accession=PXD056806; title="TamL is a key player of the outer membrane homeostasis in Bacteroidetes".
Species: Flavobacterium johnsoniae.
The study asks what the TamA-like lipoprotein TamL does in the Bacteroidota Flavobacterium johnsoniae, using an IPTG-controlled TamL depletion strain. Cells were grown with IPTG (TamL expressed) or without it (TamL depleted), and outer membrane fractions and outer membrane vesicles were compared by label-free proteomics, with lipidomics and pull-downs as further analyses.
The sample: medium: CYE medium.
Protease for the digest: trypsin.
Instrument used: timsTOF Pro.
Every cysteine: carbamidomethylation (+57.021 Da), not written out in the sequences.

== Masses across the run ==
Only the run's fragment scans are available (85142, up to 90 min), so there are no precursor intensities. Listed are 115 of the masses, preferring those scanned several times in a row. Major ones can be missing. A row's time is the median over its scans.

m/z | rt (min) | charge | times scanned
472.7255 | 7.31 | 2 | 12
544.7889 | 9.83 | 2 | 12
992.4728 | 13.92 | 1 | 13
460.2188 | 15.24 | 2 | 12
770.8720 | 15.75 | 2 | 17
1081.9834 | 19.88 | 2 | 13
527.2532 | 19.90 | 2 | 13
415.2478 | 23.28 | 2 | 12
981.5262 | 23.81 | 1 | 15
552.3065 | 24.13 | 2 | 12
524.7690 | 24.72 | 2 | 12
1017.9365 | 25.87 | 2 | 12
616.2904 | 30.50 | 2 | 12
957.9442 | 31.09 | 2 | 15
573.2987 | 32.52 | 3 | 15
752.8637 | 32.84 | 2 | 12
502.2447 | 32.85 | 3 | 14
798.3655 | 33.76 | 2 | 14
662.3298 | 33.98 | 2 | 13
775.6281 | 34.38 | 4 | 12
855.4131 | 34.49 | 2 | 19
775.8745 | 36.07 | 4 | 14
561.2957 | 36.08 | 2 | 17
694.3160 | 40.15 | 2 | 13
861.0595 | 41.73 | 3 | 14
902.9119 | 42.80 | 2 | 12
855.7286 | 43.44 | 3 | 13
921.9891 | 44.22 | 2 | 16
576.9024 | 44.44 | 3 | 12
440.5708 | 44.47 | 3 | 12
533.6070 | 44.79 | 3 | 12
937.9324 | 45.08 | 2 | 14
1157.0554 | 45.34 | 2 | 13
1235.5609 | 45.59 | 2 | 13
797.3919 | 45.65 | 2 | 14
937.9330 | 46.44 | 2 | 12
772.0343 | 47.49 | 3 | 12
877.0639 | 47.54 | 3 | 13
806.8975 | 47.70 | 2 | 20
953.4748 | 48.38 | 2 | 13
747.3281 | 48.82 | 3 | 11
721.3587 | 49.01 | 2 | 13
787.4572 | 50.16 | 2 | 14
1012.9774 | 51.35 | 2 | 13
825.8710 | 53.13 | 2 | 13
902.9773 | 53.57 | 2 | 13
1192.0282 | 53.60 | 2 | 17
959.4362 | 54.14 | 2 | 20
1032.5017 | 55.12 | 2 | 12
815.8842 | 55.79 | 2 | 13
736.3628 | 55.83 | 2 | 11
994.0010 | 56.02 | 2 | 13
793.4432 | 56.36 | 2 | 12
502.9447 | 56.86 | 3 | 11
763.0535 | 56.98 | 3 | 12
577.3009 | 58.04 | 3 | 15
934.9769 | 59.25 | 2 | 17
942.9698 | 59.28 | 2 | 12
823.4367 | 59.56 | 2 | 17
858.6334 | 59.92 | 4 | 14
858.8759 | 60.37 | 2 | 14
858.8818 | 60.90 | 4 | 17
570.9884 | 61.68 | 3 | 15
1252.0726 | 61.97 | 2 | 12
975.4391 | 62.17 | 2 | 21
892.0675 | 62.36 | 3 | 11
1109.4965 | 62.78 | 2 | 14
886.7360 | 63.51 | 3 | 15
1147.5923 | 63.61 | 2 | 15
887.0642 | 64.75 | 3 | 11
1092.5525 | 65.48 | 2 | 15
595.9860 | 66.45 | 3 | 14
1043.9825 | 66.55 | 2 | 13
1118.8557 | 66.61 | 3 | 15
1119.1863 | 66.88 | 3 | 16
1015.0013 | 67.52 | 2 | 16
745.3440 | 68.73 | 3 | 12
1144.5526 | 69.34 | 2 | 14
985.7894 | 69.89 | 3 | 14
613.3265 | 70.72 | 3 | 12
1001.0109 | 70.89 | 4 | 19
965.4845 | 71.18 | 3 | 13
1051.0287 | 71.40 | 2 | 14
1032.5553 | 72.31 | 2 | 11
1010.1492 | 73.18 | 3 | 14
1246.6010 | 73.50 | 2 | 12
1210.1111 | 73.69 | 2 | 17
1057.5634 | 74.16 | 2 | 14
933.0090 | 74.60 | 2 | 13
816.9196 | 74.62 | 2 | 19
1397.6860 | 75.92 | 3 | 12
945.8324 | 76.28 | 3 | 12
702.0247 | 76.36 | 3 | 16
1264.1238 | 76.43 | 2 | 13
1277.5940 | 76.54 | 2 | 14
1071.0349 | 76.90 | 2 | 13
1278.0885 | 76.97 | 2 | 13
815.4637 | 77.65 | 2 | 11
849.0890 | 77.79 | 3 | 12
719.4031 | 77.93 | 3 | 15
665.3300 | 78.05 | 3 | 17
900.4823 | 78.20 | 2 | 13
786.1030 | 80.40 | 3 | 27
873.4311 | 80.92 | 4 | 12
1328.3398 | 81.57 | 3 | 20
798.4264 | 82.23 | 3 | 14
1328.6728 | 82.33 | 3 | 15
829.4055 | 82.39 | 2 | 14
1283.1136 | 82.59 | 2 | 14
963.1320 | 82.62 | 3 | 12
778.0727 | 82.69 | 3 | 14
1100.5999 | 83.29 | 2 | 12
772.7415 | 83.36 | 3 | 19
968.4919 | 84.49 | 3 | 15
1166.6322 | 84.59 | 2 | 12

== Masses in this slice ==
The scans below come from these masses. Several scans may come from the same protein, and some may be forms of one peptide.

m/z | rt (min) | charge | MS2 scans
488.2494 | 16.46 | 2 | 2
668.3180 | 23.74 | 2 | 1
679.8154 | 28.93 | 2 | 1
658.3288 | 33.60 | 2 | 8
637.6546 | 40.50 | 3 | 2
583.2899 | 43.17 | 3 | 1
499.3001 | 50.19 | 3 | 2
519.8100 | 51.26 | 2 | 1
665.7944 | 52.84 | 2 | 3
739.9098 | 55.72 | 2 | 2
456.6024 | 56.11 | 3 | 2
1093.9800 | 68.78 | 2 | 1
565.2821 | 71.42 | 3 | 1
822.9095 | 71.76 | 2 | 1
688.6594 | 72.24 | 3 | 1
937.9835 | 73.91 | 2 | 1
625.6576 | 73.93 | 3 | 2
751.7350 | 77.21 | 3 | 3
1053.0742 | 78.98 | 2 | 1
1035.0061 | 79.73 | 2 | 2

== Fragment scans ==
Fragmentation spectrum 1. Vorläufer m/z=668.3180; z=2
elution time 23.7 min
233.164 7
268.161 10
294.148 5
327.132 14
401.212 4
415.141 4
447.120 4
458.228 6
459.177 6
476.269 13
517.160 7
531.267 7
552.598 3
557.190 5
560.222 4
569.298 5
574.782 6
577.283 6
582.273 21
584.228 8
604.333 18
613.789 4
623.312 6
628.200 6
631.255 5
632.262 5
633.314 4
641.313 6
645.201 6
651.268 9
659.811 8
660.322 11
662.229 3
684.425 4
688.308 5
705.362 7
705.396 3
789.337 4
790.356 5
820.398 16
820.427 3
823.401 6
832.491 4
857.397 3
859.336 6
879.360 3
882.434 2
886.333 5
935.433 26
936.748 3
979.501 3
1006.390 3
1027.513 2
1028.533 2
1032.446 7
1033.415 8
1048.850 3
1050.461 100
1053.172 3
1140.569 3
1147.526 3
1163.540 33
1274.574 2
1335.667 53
Likeliest peptide: ATIDDDTQSELK - 99%
From: DNA repair protein RecN (SAMN05444388_104111, A0A1M5MB98)
Assignments:
476.27  y4
604.33  y5
820.40  y7
935.43  y8
1050.46  y9
1163.54  y10
582.27  y10(2+)
631.26  b6
1032.45  y9-H2O
1033.42  y9-NH3
268.16  b3-H2O
659.81  prec-NH3(2+)

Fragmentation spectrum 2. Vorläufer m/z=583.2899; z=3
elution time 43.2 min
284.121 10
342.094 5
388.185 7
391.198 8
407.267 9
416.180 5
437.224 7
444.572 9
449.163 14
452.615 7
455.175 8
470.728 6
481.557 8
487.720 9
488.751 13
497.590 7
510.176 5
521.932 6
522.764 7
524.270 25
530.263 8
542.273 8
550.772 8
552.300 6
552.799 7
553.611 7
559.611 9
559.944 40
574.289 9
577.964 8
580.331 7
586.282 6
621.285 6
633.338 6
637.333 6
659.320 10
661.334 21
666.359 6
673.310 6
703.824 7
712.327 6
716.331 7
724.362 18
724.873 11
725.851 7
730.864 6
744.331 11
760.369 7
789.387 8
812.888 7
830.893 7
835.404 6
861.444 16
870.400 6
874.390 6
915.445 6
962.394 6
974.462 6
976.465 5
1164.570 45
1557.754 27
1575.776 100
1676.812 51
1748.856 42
Likeliest peptide: ATEDDLKNSLHFETK - 99%
From: AAA ATPase (Fjoh_0999, A5FL82)
Assignments:
524.27  y4
661.33  y5
861.44  y7
552.30  y9(2+)
666.36  y11(2+)
1575.78  y13
1676.81  y14
559.61  y14(3+)
487.72  b9(2+)
1557.75  y13-H2O
284.12  b3-H2O
870.40  b8-NH3
552.80  y9(2+) isotope

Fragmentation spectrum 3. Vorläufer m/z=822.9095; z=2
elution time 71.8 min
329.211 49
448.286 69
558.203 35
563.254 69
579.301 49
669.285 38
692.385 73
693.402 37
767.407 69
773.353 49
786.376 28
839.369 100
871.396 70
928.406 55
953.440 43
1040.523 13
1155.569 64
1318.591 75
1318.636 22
Likeliest peptide: NIVYDANYLSFTPK - 90%
From: Beta-lactamase (Fjoh_4807, A5FAG4)
Assignments:
1155.57  y10
1318.64  y11
953.44  b8
773.35  b7-NH3

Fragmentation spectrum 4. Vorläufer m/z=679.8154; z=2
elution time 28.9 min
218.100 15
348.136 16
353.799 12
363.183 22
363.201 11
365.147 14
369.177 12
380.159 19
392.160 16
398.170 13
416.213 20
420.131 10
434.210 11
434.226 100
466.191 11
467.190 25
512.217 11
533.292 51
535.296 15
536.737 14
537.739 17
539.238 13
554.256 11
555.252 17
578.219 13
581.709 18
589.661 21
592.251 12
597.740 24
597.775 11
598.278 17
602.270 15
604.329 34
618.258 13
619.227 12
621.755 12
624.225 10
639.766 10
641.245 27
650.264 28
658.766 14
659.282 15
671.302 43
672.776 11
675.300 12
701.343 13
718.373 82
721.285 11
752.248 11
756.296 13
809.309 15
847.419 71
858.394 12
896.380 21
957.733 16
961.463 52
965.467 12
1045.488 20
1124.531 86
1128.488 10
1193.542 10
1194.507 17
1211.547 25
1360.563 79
Likeliest peptide: FSYNENAVASEK - 99%
From: AAA ATPase (Fjoh_0999, A5FL82)
Assignments:
363.18  y3
434.23  y4
533.29  y5
604.33  y6
718.37  y7
847.42  y8
961.46  y9
1124.53  y10
1211.55  y11
398.17  b3
512.22  b4
641.25  b5
416.21  y4-H2O
701.34  y7-NH3
554.26  y10-NH3(2+)
1193.54  y11-H2O
597.78  y11-NH3(2+)
380.16  b3-H2O
624.23  b5-NH3
809.31  b7-NH3
1194.51  b11-H2O
671.30  prec-NH3(2+)
365.15  int SYN

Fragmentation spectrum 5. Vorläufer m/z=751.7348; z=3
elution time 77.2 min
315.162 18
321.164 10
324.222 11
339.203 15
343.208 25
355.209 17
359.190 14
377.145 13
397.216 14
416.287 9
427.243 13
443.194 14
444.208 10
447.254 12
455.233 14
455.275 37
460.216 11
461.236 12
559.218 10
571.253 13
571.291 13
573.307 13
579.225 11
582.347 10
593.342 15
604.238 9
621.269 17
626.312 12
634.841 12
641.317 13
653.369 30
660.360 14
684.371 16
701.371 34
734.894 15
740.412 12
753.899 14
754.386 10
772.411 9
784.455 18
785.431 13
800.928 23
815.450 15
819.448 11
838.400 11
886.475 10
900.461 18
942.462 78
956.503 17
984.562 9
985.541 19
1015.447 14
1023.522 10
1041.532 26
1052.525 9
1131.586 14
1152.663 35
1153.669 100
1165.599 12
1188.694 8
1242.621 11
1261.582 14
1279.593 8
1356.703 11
Likeliest peptide: VIEIAQMLSGAVVSDSALNHAK - 90%
From: DNA repair protein RecN (SAMN05444388_104111, A0A1M5MB98)
Assignments:
355.21  y3
582.35  y5
653.37  y6
740.41  y7
942.46  y9
1041.53  y10
634.84  y13(2+)
734.89  y15(2+)
956.50  y19(2+)
785.43  b7
985.54  b9
838.40  y8-NH3
1023.52  y10-H2O
626.31  y13-NH3(2+)

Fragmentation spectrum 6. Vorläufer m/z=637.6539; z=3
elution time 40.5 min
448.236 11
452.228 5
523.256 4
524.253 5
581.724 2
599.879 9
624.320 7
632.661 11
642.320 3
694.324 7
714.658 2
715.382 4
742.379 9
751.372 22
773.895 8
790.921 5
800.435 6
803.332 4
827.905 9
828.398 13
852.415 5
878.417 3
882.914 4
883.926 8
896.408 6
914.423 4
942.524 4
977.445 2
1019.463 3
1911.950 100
Likeliest peptide: KQPVKSDDVYDLASMSK - 90%
From: Beta-lactamase (Fjoh_4807, A5FAG4)
Assignments:
523.26  y5
751.37  y7
914.42  y8
827.91  y15(2+)
773.90  b14(2+)
882.91  b16(2+)
896.41  y8-H2O

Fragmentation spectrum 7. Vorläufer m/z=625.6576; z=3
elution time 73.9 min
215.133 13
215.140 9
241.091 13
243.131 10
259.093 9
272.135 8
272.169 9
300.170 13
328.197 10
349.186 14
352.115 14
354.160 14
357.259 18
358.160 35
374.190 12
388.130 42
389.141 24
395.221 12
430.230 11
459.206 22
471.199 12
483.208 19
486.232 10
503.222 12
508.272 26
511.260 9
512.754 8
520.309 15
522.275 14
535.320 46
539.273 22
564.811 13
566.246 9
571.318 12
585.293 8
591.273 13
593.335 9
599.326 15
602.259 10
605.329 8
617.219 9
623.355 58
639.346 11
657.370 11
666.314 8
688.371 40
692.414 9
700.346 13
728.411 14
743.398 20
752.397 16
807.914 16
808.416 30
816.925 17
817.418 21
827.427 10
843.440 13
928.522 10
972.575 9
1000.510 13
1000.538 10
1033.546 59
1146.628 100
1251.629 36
Likeliest peptide: EIEEEVLGTFAHYPLK - 50%; EIEEEVLGTFAHYPIK - 50%
From: AAA ATPase (Fjoh_0999, A5FL82)
Assignments (top candidate):
520.31  y4
657.37  y5
728.41  y6
1033.55  y9
1146.63  y10
623.36  y11(2+)
752.40  y13(2+)
816.93  y14(2+)
243.13  b2
508.27  y9-H2O(2+)
564.81  y10-H2O(2+)
743.40  y13-H2O(2+)
807.91  y14-H2O(2+)
808.42  y14-NH3(2+)
354.16  b3-H2O
483.21  b4-H2O
215.14  a2
358.16  int EEV

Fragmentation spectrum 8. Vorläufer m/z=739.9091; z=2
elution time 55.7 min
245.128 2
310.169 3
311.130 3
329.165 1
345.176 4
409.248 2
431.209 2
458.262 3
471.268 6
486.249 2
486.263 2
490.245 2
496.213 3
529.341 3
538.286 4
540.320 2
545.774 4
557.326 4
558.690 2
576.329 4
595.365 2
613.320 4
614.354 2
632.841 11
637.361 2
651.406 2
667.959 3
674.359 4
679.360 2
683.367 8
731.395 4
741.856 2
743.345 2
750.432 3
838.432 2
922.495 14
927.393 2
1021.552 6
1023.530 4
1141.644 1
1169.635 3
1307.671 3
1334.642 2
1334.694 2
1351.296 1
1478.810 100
Likeliest peptide: LTDKVGDLVEVYK - 99%
From: Beta-lactamase (Fjoh_4807, A5FAG4)
Assignments:
409.25  y3
538.29  y4
637.36  y5
750.43  y6
922.50  y8
1021.55  y9
632.84  y11(2+)
683.37  y12(2+)
458.26  b4
557.33  b5
614.35  b6
471.27  b9(2+)
1169.64  b11
674.36  y12-H2O(2+)
576.33  b11-H2O(2+)
1141.64  a11
731.40  prec-NH3(2+)
1478.81  prec
345.18  int TDK

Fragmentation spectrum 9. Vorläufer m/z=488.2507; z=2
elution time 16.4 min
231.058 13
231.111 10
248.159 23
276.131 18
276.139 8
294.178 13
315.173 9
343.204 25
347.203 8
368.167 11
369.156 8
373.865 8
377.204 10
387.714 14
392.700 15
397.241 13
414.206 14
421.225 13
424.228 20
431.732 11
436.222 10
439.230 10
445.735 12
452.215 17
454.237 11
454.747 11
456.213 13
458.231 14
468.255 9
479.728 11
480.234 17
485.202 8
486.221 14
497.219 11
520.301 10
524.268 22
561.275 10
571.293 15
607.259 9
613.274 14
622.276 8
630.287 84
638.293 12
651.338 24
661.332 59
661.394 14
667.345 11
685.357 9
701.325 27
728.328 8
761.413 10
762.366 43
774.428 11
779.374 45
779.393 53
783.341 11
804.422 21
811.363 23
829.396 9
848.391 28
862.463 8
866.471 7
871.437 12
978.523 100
Likeliest peptide: NSLHFETK - 99%
From: AAA ATPase (Fjoh_0999, A5FL82)
Assignments:
248.16  y2
377.20  y3
524.27  y4
661.33  y5
774.43  y6
387.71  y6(2+)
728.33  b6
829.40  b7
811.36  b7-H2O
479.73  prec-NH3(2+)

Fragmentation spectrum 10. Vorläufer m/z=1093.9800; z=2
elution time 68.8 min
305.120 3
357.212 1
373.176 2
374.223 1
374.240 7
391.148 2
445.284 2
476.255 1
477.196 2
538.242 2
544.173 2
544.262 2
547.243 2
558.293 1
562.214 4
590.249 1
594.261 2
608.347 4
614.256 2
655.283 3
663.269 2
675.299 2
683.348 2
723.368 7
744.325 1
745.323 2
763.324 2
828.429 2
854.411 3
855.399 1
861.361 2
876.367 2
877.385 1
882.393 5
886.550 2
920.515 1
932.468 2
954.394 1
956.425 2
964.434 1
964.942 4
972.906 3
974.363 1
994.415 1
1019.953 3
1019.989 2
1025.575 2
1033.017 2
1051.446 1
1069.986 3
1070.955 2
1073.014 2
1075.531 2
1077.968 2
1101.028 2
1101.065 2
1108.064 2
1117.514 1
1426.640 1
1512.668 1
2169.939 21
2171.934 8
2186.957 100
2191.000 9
Likeliest peptide: MQMNGLSNDQDVMDYALNK - 99%
From: AAA ATPase (Fjoh_0999, A5FL82)
Assignments:
374.24  y3
445.28  y4
608.35  y5
723.37  y6
854.41  y7
1512.67  y13
964.43  y17(2+)
391.15  b3
562.21  b5
675.30  b6
876.37  b8
357.21  y3-NH3
1019.95  y18-NH3(2+)
744.33  b7-H2O
974.36  b9-NH3
2186.96  prec

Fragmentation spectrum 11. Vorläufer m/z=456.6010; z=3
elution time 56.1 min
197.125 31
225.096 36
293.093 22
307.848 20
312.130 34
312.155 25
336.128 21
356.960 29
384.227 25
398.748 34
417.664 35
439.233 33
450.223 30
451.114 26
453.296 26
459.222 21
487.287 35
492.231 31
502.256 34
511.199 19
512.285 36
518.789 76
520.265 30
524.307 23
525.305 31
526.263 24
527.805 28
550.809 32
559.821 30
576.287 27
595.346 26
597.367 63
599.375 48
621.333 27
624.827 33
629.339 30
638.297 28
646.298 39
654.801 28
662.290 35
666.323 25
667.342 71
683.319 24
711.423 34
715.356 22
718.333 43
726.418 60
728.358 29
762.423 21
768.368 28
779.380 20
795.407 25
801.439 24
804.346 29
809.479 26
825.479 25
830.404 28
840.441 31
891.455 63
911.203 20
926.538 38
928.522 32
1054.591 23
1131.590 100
Likeliest peptide: LTVQTVESHLIK - 90%
From: AAA ATPase (Fjoh_0999, A5FL82)
Assignments:
597.37  y5
726.42  y6
825.48  y7
926.54  y8
1054.59  y9
527.81  y9(2+)
518.79  y9-H2O(2+)
197.13  b2-H2O
525.31  b5-H2O
840.44  b8-H2O

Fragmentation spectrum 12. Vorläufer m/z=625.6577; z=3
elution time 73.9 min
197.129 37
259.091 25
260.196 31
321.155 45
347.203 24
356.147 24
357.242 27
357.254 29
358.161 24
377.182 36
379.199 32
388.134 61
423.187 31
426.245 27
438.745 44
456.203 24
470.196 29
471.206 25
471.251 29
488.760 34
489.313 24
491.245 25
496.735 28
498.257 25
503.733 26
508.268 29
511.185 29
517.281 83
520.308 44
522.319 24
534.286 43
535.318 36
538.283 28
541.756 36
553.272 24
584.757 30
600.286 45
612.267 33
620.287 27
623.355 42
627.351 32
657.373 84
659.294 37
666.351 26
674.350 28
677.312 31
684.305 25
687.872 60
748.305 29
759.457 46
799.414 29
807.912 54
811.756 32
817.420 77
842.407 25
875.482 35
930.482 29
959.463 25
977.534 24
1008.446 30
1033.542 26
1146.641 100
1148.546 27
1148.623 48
Likeliest peptide: EIEEEVLGTFAHYPLK - 50%; EIEEEVLGTFAHYPIK - 50%
From: AAA ATPase (Fjoh_0999, A5FL82)
Assignments (top candidate):
260.20  y2
357.25  y3
520.31  y4
657.37  y5
875.48  y7
488.76  y8(2+)
1033.54  y9
517.28  y9(2+)
1146.64  y10
623.36  y11(2+)
687.87  y12(2+)
842.41  b7
508.27  y9-H2O(2+)
807.91  y14-H2O(2+)
358.16  int EEV
377.18  int GTFA
388.13  int EEE

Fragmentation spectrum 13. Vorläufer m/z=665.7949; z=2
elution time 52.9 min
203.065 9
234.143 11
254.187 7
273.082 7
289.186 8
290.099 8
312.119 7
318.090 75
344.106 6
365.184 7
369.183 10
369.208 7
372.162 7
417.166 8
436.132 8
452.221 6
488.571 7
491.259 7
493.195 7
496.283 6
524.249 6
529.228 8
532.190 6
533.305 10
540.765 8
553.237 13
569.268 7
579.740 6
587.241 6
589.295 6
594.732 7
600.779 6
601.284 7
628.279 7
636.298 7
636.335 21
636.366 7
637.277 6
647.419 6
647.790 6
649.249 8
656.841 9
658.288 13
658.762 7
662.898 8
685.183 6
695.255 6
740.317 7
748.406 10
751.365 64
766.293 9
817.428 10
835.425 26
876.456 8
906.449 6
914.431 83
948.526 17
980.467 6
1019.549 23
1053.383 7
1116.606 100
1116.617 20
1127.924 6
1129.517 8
Likeliest peptide: SDDVYDLASMSK - 99%
From: Beta-lactamase (Fjoh_4807, A5FAG4)
Assignments:
234.14  y2
365.18  y3
452.22  y4
636.34  y6
751.37  y7
914.43  y8
203.07  b2
318.09  b3
417.17  b4
695.26  b6
290.10  a3
493.20  int DDVY

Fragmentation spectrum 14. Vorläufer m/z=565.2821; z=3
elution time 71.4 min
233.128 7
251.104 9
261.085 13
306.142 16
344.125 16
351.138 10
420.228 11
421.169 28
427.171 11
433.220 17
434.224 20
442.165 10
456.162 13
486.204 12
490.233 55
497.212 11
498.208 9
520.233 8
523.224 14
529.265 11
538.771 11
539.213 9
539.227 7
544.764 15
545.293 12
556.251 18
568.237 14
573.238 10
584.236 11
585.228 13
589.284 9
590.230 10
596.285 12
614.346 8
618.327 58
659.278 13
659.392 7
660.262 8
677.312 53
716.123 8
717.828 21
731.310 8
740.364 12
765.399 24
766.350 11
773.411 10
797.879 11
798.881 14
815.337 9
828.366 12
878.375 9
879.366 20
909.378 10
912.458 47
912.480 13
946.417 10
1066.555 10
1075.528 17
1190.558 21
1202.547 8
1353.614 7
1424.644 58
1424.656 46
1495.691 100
Likeliest peptide: VVAAYDYFFKPMDK - 99%
From: AAA ATPase (Fjoh_0999, A5FL82)
Assignments:
490.23  y4
618.33  y5
765.40  y6
912.46  y7
1075.53  y8
1190.56  y9
1353.61  y10
677.31  y10(2+)
1424.66  y11
1495.69  y12
797.88  y13(2+)
529.27  y8-H2O(2+)
344.13  int PMD
421.17  int AAYD

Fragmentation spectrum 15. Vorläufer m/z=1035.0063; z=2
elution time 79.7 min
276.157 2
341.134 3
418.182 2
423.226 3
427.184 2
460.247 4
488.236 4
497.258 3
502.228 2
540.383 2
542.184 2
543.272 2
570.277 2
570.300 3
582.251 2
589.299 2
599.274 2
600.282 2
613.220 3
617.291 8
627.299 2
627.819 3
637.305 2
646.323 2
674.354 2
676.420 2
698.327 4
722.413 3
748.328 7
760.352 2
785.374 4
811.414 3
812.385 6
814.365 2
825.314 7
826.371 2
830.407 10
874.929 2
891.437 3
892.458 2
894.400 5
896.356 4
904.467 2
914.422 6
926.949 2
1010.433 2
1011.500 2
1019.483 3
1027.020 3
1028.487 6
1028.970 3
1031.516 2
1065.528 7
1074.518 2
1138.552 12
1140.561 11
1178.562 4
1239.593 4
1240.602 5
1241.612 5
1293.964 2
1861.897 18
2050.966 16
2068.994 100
Likeliest peptide: WTSLENVTPTELDNFFR - 90%
From: Beta-lactamase (Fjoh_4807, A5FAG4)
Assignments:
698.33  y5
811.41  y6
1138.55  y9
1239.59  y10
891.44  y15(2+)
617.29  b5
830.41  b7
1028.49  b9
599.27  b5-H2O
812.39  b7-H2O
914.42  b8-NH3
1240.60  b11-H2O
589.30  a5
2068.99  prec
1241.61  b11-H2O isotope

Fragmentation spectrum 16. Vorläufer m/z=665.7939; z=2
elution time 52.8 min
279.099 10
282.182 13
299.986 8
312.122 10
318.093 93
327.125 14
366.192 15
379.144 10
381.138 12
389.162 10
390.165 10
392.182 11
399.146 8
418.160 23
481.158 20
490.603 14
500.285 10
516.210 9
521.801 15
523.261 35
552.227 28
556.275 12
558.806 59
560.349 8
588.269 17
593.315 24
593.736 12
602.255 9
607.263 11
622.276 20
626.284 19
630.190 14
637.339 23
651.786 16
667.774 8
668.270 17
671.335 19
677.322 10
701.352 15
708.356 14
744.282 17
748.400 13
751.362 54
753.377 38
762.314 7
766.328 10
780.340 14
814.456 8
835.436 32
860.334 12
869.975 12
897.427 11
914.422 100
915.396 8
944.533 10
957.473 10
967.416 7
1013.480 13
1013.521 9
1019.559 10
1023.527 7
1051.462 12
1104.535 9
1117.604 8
The same precursor as scan 13 and at about the same time. The peaks in common include scan 13's b3, y7 and y8.
Likeliest peptide: SDDVYDLASMSK - 90%
From: Beta-lactamase (Fjoh_4807, A5FAG4)
Assignments:
523.26  y5
751.36  y7
914.42  y8
1013.48  y9
622.28  y11(2+)
318.09  b3
399.15  b4-H2O
392.18  int YDL

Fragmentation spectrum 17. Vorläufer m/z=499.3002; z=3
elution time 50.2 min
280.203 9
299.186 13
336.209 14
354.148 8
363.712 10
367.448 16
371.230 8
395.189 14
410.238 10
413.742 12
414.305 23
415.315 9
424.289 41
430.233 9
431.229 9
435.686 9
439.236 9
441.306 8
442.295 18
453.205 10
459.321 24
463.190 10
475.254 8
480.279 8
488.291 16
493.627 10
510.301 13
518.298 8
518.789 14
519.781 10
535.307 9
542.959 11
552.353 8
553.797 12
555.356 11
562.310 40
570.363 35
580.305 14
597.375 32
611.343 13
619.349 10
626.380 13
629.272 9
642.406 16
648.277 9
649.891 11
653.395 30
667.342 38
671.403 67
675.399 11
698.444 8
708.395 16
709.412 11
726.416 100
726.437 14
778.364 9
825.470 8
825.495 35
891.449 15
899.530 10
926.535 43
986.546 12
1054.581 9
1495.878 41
Relative to scan 11, this peptide measures about 128.10 Da heavier. Recurring here: that scan's y5, y6, y7, y8 and y9.
Likeliest peptide: KLTVQTVESHLIK - 99%
From: AAA ATPase (Fjoh_0999, A5FL82)
Assignments:
597.38  y5
299.19  y5(2+)
726.42  y6
363.71  y6(2+)
825.50  y7
926.54  y8
1054.58  y9
442.30  b4
570.36  b5
671.40  b6
336.21  b6(2+)
899.53  b8
986.55  b9
562.31  b10(2+)
675.40  b12(2+)
708.40  y6-H2O
518.79  y9-H2O(2+)
619.35  y11-NH3(2+)
424.29  b4-H2O
552.35  b5-H2O
653.40  b6-H2O
553.80  b10-NH3(2+)
414.31  a4
493.63  prec-NH3(3+)
1495.88  prec
430.23  int TVQT

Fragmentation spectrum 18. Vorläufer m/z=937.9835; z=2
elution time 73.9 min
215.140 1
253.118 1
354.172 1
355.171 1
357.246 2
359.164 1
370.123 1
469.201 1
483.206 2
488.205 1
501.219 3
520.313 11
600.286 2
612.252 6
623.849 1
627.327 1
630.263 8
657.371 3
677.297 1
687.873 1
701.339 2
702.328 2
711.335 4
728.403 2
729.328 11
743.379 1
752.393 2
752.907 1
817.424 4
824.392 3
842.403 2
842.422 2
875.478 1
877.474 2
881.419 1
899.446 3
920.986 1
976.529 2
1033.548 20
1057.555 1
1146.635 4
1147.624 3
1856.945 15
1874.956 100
Likeliest peptide: EIEEEVLGTFAHYPLK - 50%; EIEEEVLGTFAHYPIK - 50%
From: AAA ATPase (Fjoh_0999, A5FL82)
Assignments (top candidate):
357.25  y3
520.31  y4
657.37  y5
728.40  y6
875.48  y7
976.53  y8
1033.55  y9
1146.64  y10
687.87  y12(2+)
752.39  y13(2+)
501.22  b4
630.26  b5
729.33  b6
842.42  b7
899.45  b8
743.38  y13-H2O(2+)
354.17  b3-H2O
483.21  b4-H2O
612.25  b5-H2O
824.39  b7-H2O
881.42  b8-H2O
215.14  a2
701.34  a6
1874.96  prec

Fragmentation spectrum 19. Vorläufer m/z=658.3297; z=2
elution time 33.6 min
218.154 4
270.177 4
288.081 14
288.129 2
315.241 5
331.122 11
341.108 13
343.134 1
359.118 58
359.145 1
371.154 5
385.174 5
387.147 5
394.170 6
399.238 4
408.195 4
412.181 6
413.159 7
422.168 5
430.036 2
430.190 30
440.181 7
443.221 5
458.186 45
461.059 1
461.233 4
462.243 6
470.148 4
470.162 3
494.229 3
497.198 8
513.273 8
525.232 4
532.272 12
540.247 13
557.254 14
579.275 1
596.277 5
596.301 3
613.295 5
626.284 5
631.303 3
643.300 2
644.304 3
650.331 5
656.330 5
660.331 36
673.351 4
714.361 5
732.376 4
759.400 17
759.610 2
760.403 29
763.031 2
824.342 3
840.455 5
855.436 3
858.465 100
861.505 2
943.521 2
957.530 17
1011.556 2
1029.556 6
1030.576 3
Likeliest peptide: unknown

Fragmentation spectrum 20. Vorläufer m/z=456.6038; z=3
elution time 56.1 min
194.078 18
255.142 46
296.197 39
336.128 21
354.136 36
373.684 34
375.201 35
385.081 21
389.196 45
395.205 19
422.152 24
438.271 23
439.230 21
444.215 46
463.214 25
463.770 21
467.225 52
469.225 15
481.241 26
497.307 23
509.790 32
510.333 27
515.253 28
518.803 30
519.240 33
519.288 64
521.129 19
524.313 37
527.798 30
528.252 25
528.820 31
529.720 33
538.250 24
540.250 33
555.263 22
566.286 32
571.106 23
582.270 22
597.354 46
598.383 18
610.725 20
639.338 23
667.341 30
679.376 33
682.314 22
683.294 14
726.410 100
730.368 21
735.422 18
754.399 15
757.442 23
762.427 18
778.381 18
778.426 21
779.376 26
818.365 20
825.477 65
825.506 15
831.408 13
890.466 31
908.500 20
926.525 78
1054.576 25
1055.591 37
The same precursor as scan 11 and at about the same time. Shared peaks include scan 11's y6, y7, y8, y9 and y9(2+).
Likeliest peptide: LTVQTVESHLIK - 90%
From: AAA ATPase (Fjoh_0999, A5FL82)
Assignments:
510.33  y4
726.41  y6
825.48  y7
926.53  y8
463.77  y8(2+)
1054.58  y9
527.80  y9(2+)
908.50  y8-H2O
518.80  y9-H2O(2+)
519.29  y9-NH3(2+)
296.20  b3-H2O
754.40  b7-NH3
336.13  int ESH-H2O
354.14  int ESH
467.23  int ESHL

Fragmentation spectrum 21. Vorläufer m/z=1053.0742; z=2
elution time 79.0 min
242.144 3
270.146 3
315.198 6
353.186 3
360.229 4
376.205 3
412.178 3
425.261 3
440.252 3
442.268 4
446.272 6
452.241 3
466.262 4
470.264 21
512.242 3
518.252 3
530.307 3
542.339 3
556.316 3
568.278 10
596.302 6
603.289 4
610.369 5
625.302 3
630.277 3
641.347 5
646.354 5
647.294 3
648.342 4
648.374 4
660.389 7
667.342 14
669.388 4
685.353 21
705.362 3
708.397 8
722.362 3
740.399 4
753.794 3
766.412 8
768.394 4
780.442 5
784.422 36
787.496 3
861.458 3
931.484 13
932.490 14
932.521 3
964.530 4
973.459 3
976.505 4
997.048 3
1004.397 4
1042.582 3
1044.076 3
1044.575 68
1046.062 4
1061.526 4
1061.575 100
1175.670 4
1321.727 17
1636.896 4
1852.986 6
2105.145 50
Likeliest peptide: AALDVSQVFLPGQAYVALSR - 90%
From: AAA ATPase (Fjoh_0999, A5FL82)
Assignments:
446.27  y4
708.40  y6
964.53  y9
1061.58  y10
1321.73  y12
470.26  b5
685.35  b7
784.42  b8
931.48  b9
1044.58  b10
353.19  b4-H2O
667.34  b7-H2O
766.41  b8-H2O
442.27  a5
1044.08  prec-H2O(2+)
2105.15  prec
360.23  int VFL
932.49  b9 isotope

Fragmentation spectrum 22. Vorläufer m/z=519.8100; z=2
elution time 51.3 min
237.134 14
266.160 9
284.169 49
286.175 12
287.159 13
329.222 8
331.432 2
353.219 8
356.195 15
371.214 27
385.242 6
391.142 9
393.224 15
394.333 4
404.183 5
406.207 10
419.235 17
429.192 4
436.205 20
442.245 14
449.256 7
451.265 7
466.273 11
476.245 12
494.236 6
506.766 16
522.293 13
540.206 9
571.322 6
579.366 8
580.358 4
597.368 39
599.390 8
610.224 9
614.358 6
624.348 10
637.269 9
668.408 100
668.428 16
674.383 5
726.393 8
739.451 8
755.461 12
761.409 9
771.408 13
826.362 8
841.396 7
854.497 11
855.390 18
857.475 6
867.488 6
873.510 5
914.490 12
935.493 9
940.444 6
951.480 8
Likeliest peptide: LAWAITVHK - 99%
From: AAA ATPase (Fjoh_0999, A5FL82)
Assignments:
284.17  y2
597.37  y5
668.41  y6
854.50  y7
371.21  b3
442.25  b4
266.16  y2-H2O
466.27  y4-H2O
579.37  y5-H2O
419.24  y7-NH3(2+)
286.18  int AIT
385.24  int AITV
451.27  int ITVH

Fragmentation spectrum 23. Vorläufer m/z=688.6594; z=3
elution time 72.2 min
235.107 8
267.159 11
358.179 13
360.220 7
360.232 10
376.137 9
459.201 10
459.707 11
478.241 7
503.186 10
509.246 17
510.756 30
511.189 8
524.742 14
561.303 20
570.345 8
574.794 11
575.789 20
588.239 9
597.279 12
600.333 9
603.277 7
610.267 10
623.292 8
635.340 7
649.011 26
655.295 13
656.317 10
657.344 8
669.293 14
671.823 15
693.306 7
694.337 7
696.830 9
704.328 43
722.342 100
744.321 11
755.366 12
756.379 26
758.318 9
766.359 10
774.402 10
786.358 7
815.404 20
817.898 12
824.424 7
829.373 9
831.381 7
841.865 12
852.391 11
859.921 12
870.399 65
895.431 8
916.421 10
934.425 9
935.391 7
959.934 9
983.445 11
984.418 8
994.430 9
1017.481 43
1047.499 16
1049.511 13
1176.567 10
Likeliest peptide: EKSDVYPDLFDTMYVNK - 90%
From: Beta-lactamase (Fjoh_4807, A5FAG4)
Assignments:
360.22  y3
755.37  y6
870.40  y7
1017.48  y8
509.25  y8(2+)
623.29  y10(2+)
671.82  y11(2+)
722.34  b6
934.43  b8
1047.50  b9
655.30  b11(2+)
852.39  y7-H2O
704.33  b6-H2O
916.42  b8-H2O
459.20  b8-NH3(2+)
1176.57  b10-H2O
696.83  b12-H2O(2+)
694.34  a6
511.19  int DTMY
459.71  b8-NH3(2+) isotope

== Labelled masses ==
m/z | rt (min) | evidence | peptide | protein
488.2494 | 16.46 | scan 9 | NSLHFETK | AAA ATPase (A5FL82)
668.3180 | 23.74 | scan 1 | ATIDDDTQSELK | DNA repair protein RecN (A0A1M5MB98)
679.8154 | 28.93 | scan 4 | FSYNENAVASEK | AAA ATPase (A5FL82)
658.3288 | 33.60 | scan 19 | not assigned | -
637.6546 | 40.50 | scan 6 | KQPVKSDDVYDLASMSK | Beta-lactamase (A5FAG4)
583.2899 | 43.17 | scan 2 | ATEDDLKNSLHFETK | AAA ATPase (A5FL82)
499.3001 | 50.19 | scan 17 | KLTVQTVESHLIK | AAA ATPase (A5FL82)
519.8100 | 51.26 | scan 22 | LAWAITVHK | AAA ATPase (A5FL82)
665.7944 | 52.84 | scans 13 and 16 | SDDVYDLASMSK | Beta-lactamase (A5FAG4)
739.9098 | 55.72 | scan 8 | LTDKVGDLVEVYK | Beta-lactamase (A5FAG4)
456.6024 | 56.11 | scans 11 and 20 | LTVQTVESHLIK | AAA ATPase (A5FL82)
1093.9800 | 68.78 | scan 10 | MQMNGLSNDQDVMDYALNK | AAA ATPase (A5FL82)
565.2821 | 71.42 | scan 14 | VVAAYDYFFKPMDK | AAA ATPase (A5FL82)
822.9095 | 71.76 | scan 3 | NIVYDANYLSFTPK | Beta-lactamase (A5FAG4)
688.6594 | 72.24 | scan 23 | EKSDVYPDLFDTMYVNK | Beta-lactamase (A5FAG4)
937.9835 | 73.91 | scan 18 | EIEEEVLGTFAHYPLK (I or L uncertain) | AAA ATPase (A5FL82)
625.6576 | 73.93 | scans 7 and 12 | EIEEEVLGTFAHYPLK (I or L uncertain) | AAA ATPase (A5FL82)
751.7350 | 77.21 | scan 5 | VIEIAQMLSGAVVSDSALNHAK | DNA repair protein RecN (A0A1M5MB98)
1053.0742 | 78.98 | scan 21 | AALDVSQVFLPGQAYVALSR | AAA ATPase (A5FL82)
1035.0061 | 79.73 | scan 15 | WTSLENVTPTELDNFFR | Beta-lactamase (A5FAG4)

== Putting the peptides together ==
- Scans 1 and 5: 2 peptides of DNA repair protein RecN (SAMN05444388_104111, A0A1M5MB98). These scans cover residues 506-517 and 525-546 of its 550 residues.
- Scans 2, 4, 7, 9, 10, 11, 12, 14, 17, 18, 20, 21 and 22: 10 peptides of AAA ATPase (Fjoh_0999, A5FL82). These scans cover residues 361-385, 394-413, 426-459, 484-495, 541-554 and 690-702 of its 759 residues.
- Scans 3, 6, 8, 13, 15, 16 and 23: 6 peptides of Beta-lactamase (Fjoh_4807, A5FAG4). These scans cover residues 79-95, 114-126, 168-198 and 278-294 of its 434 residues.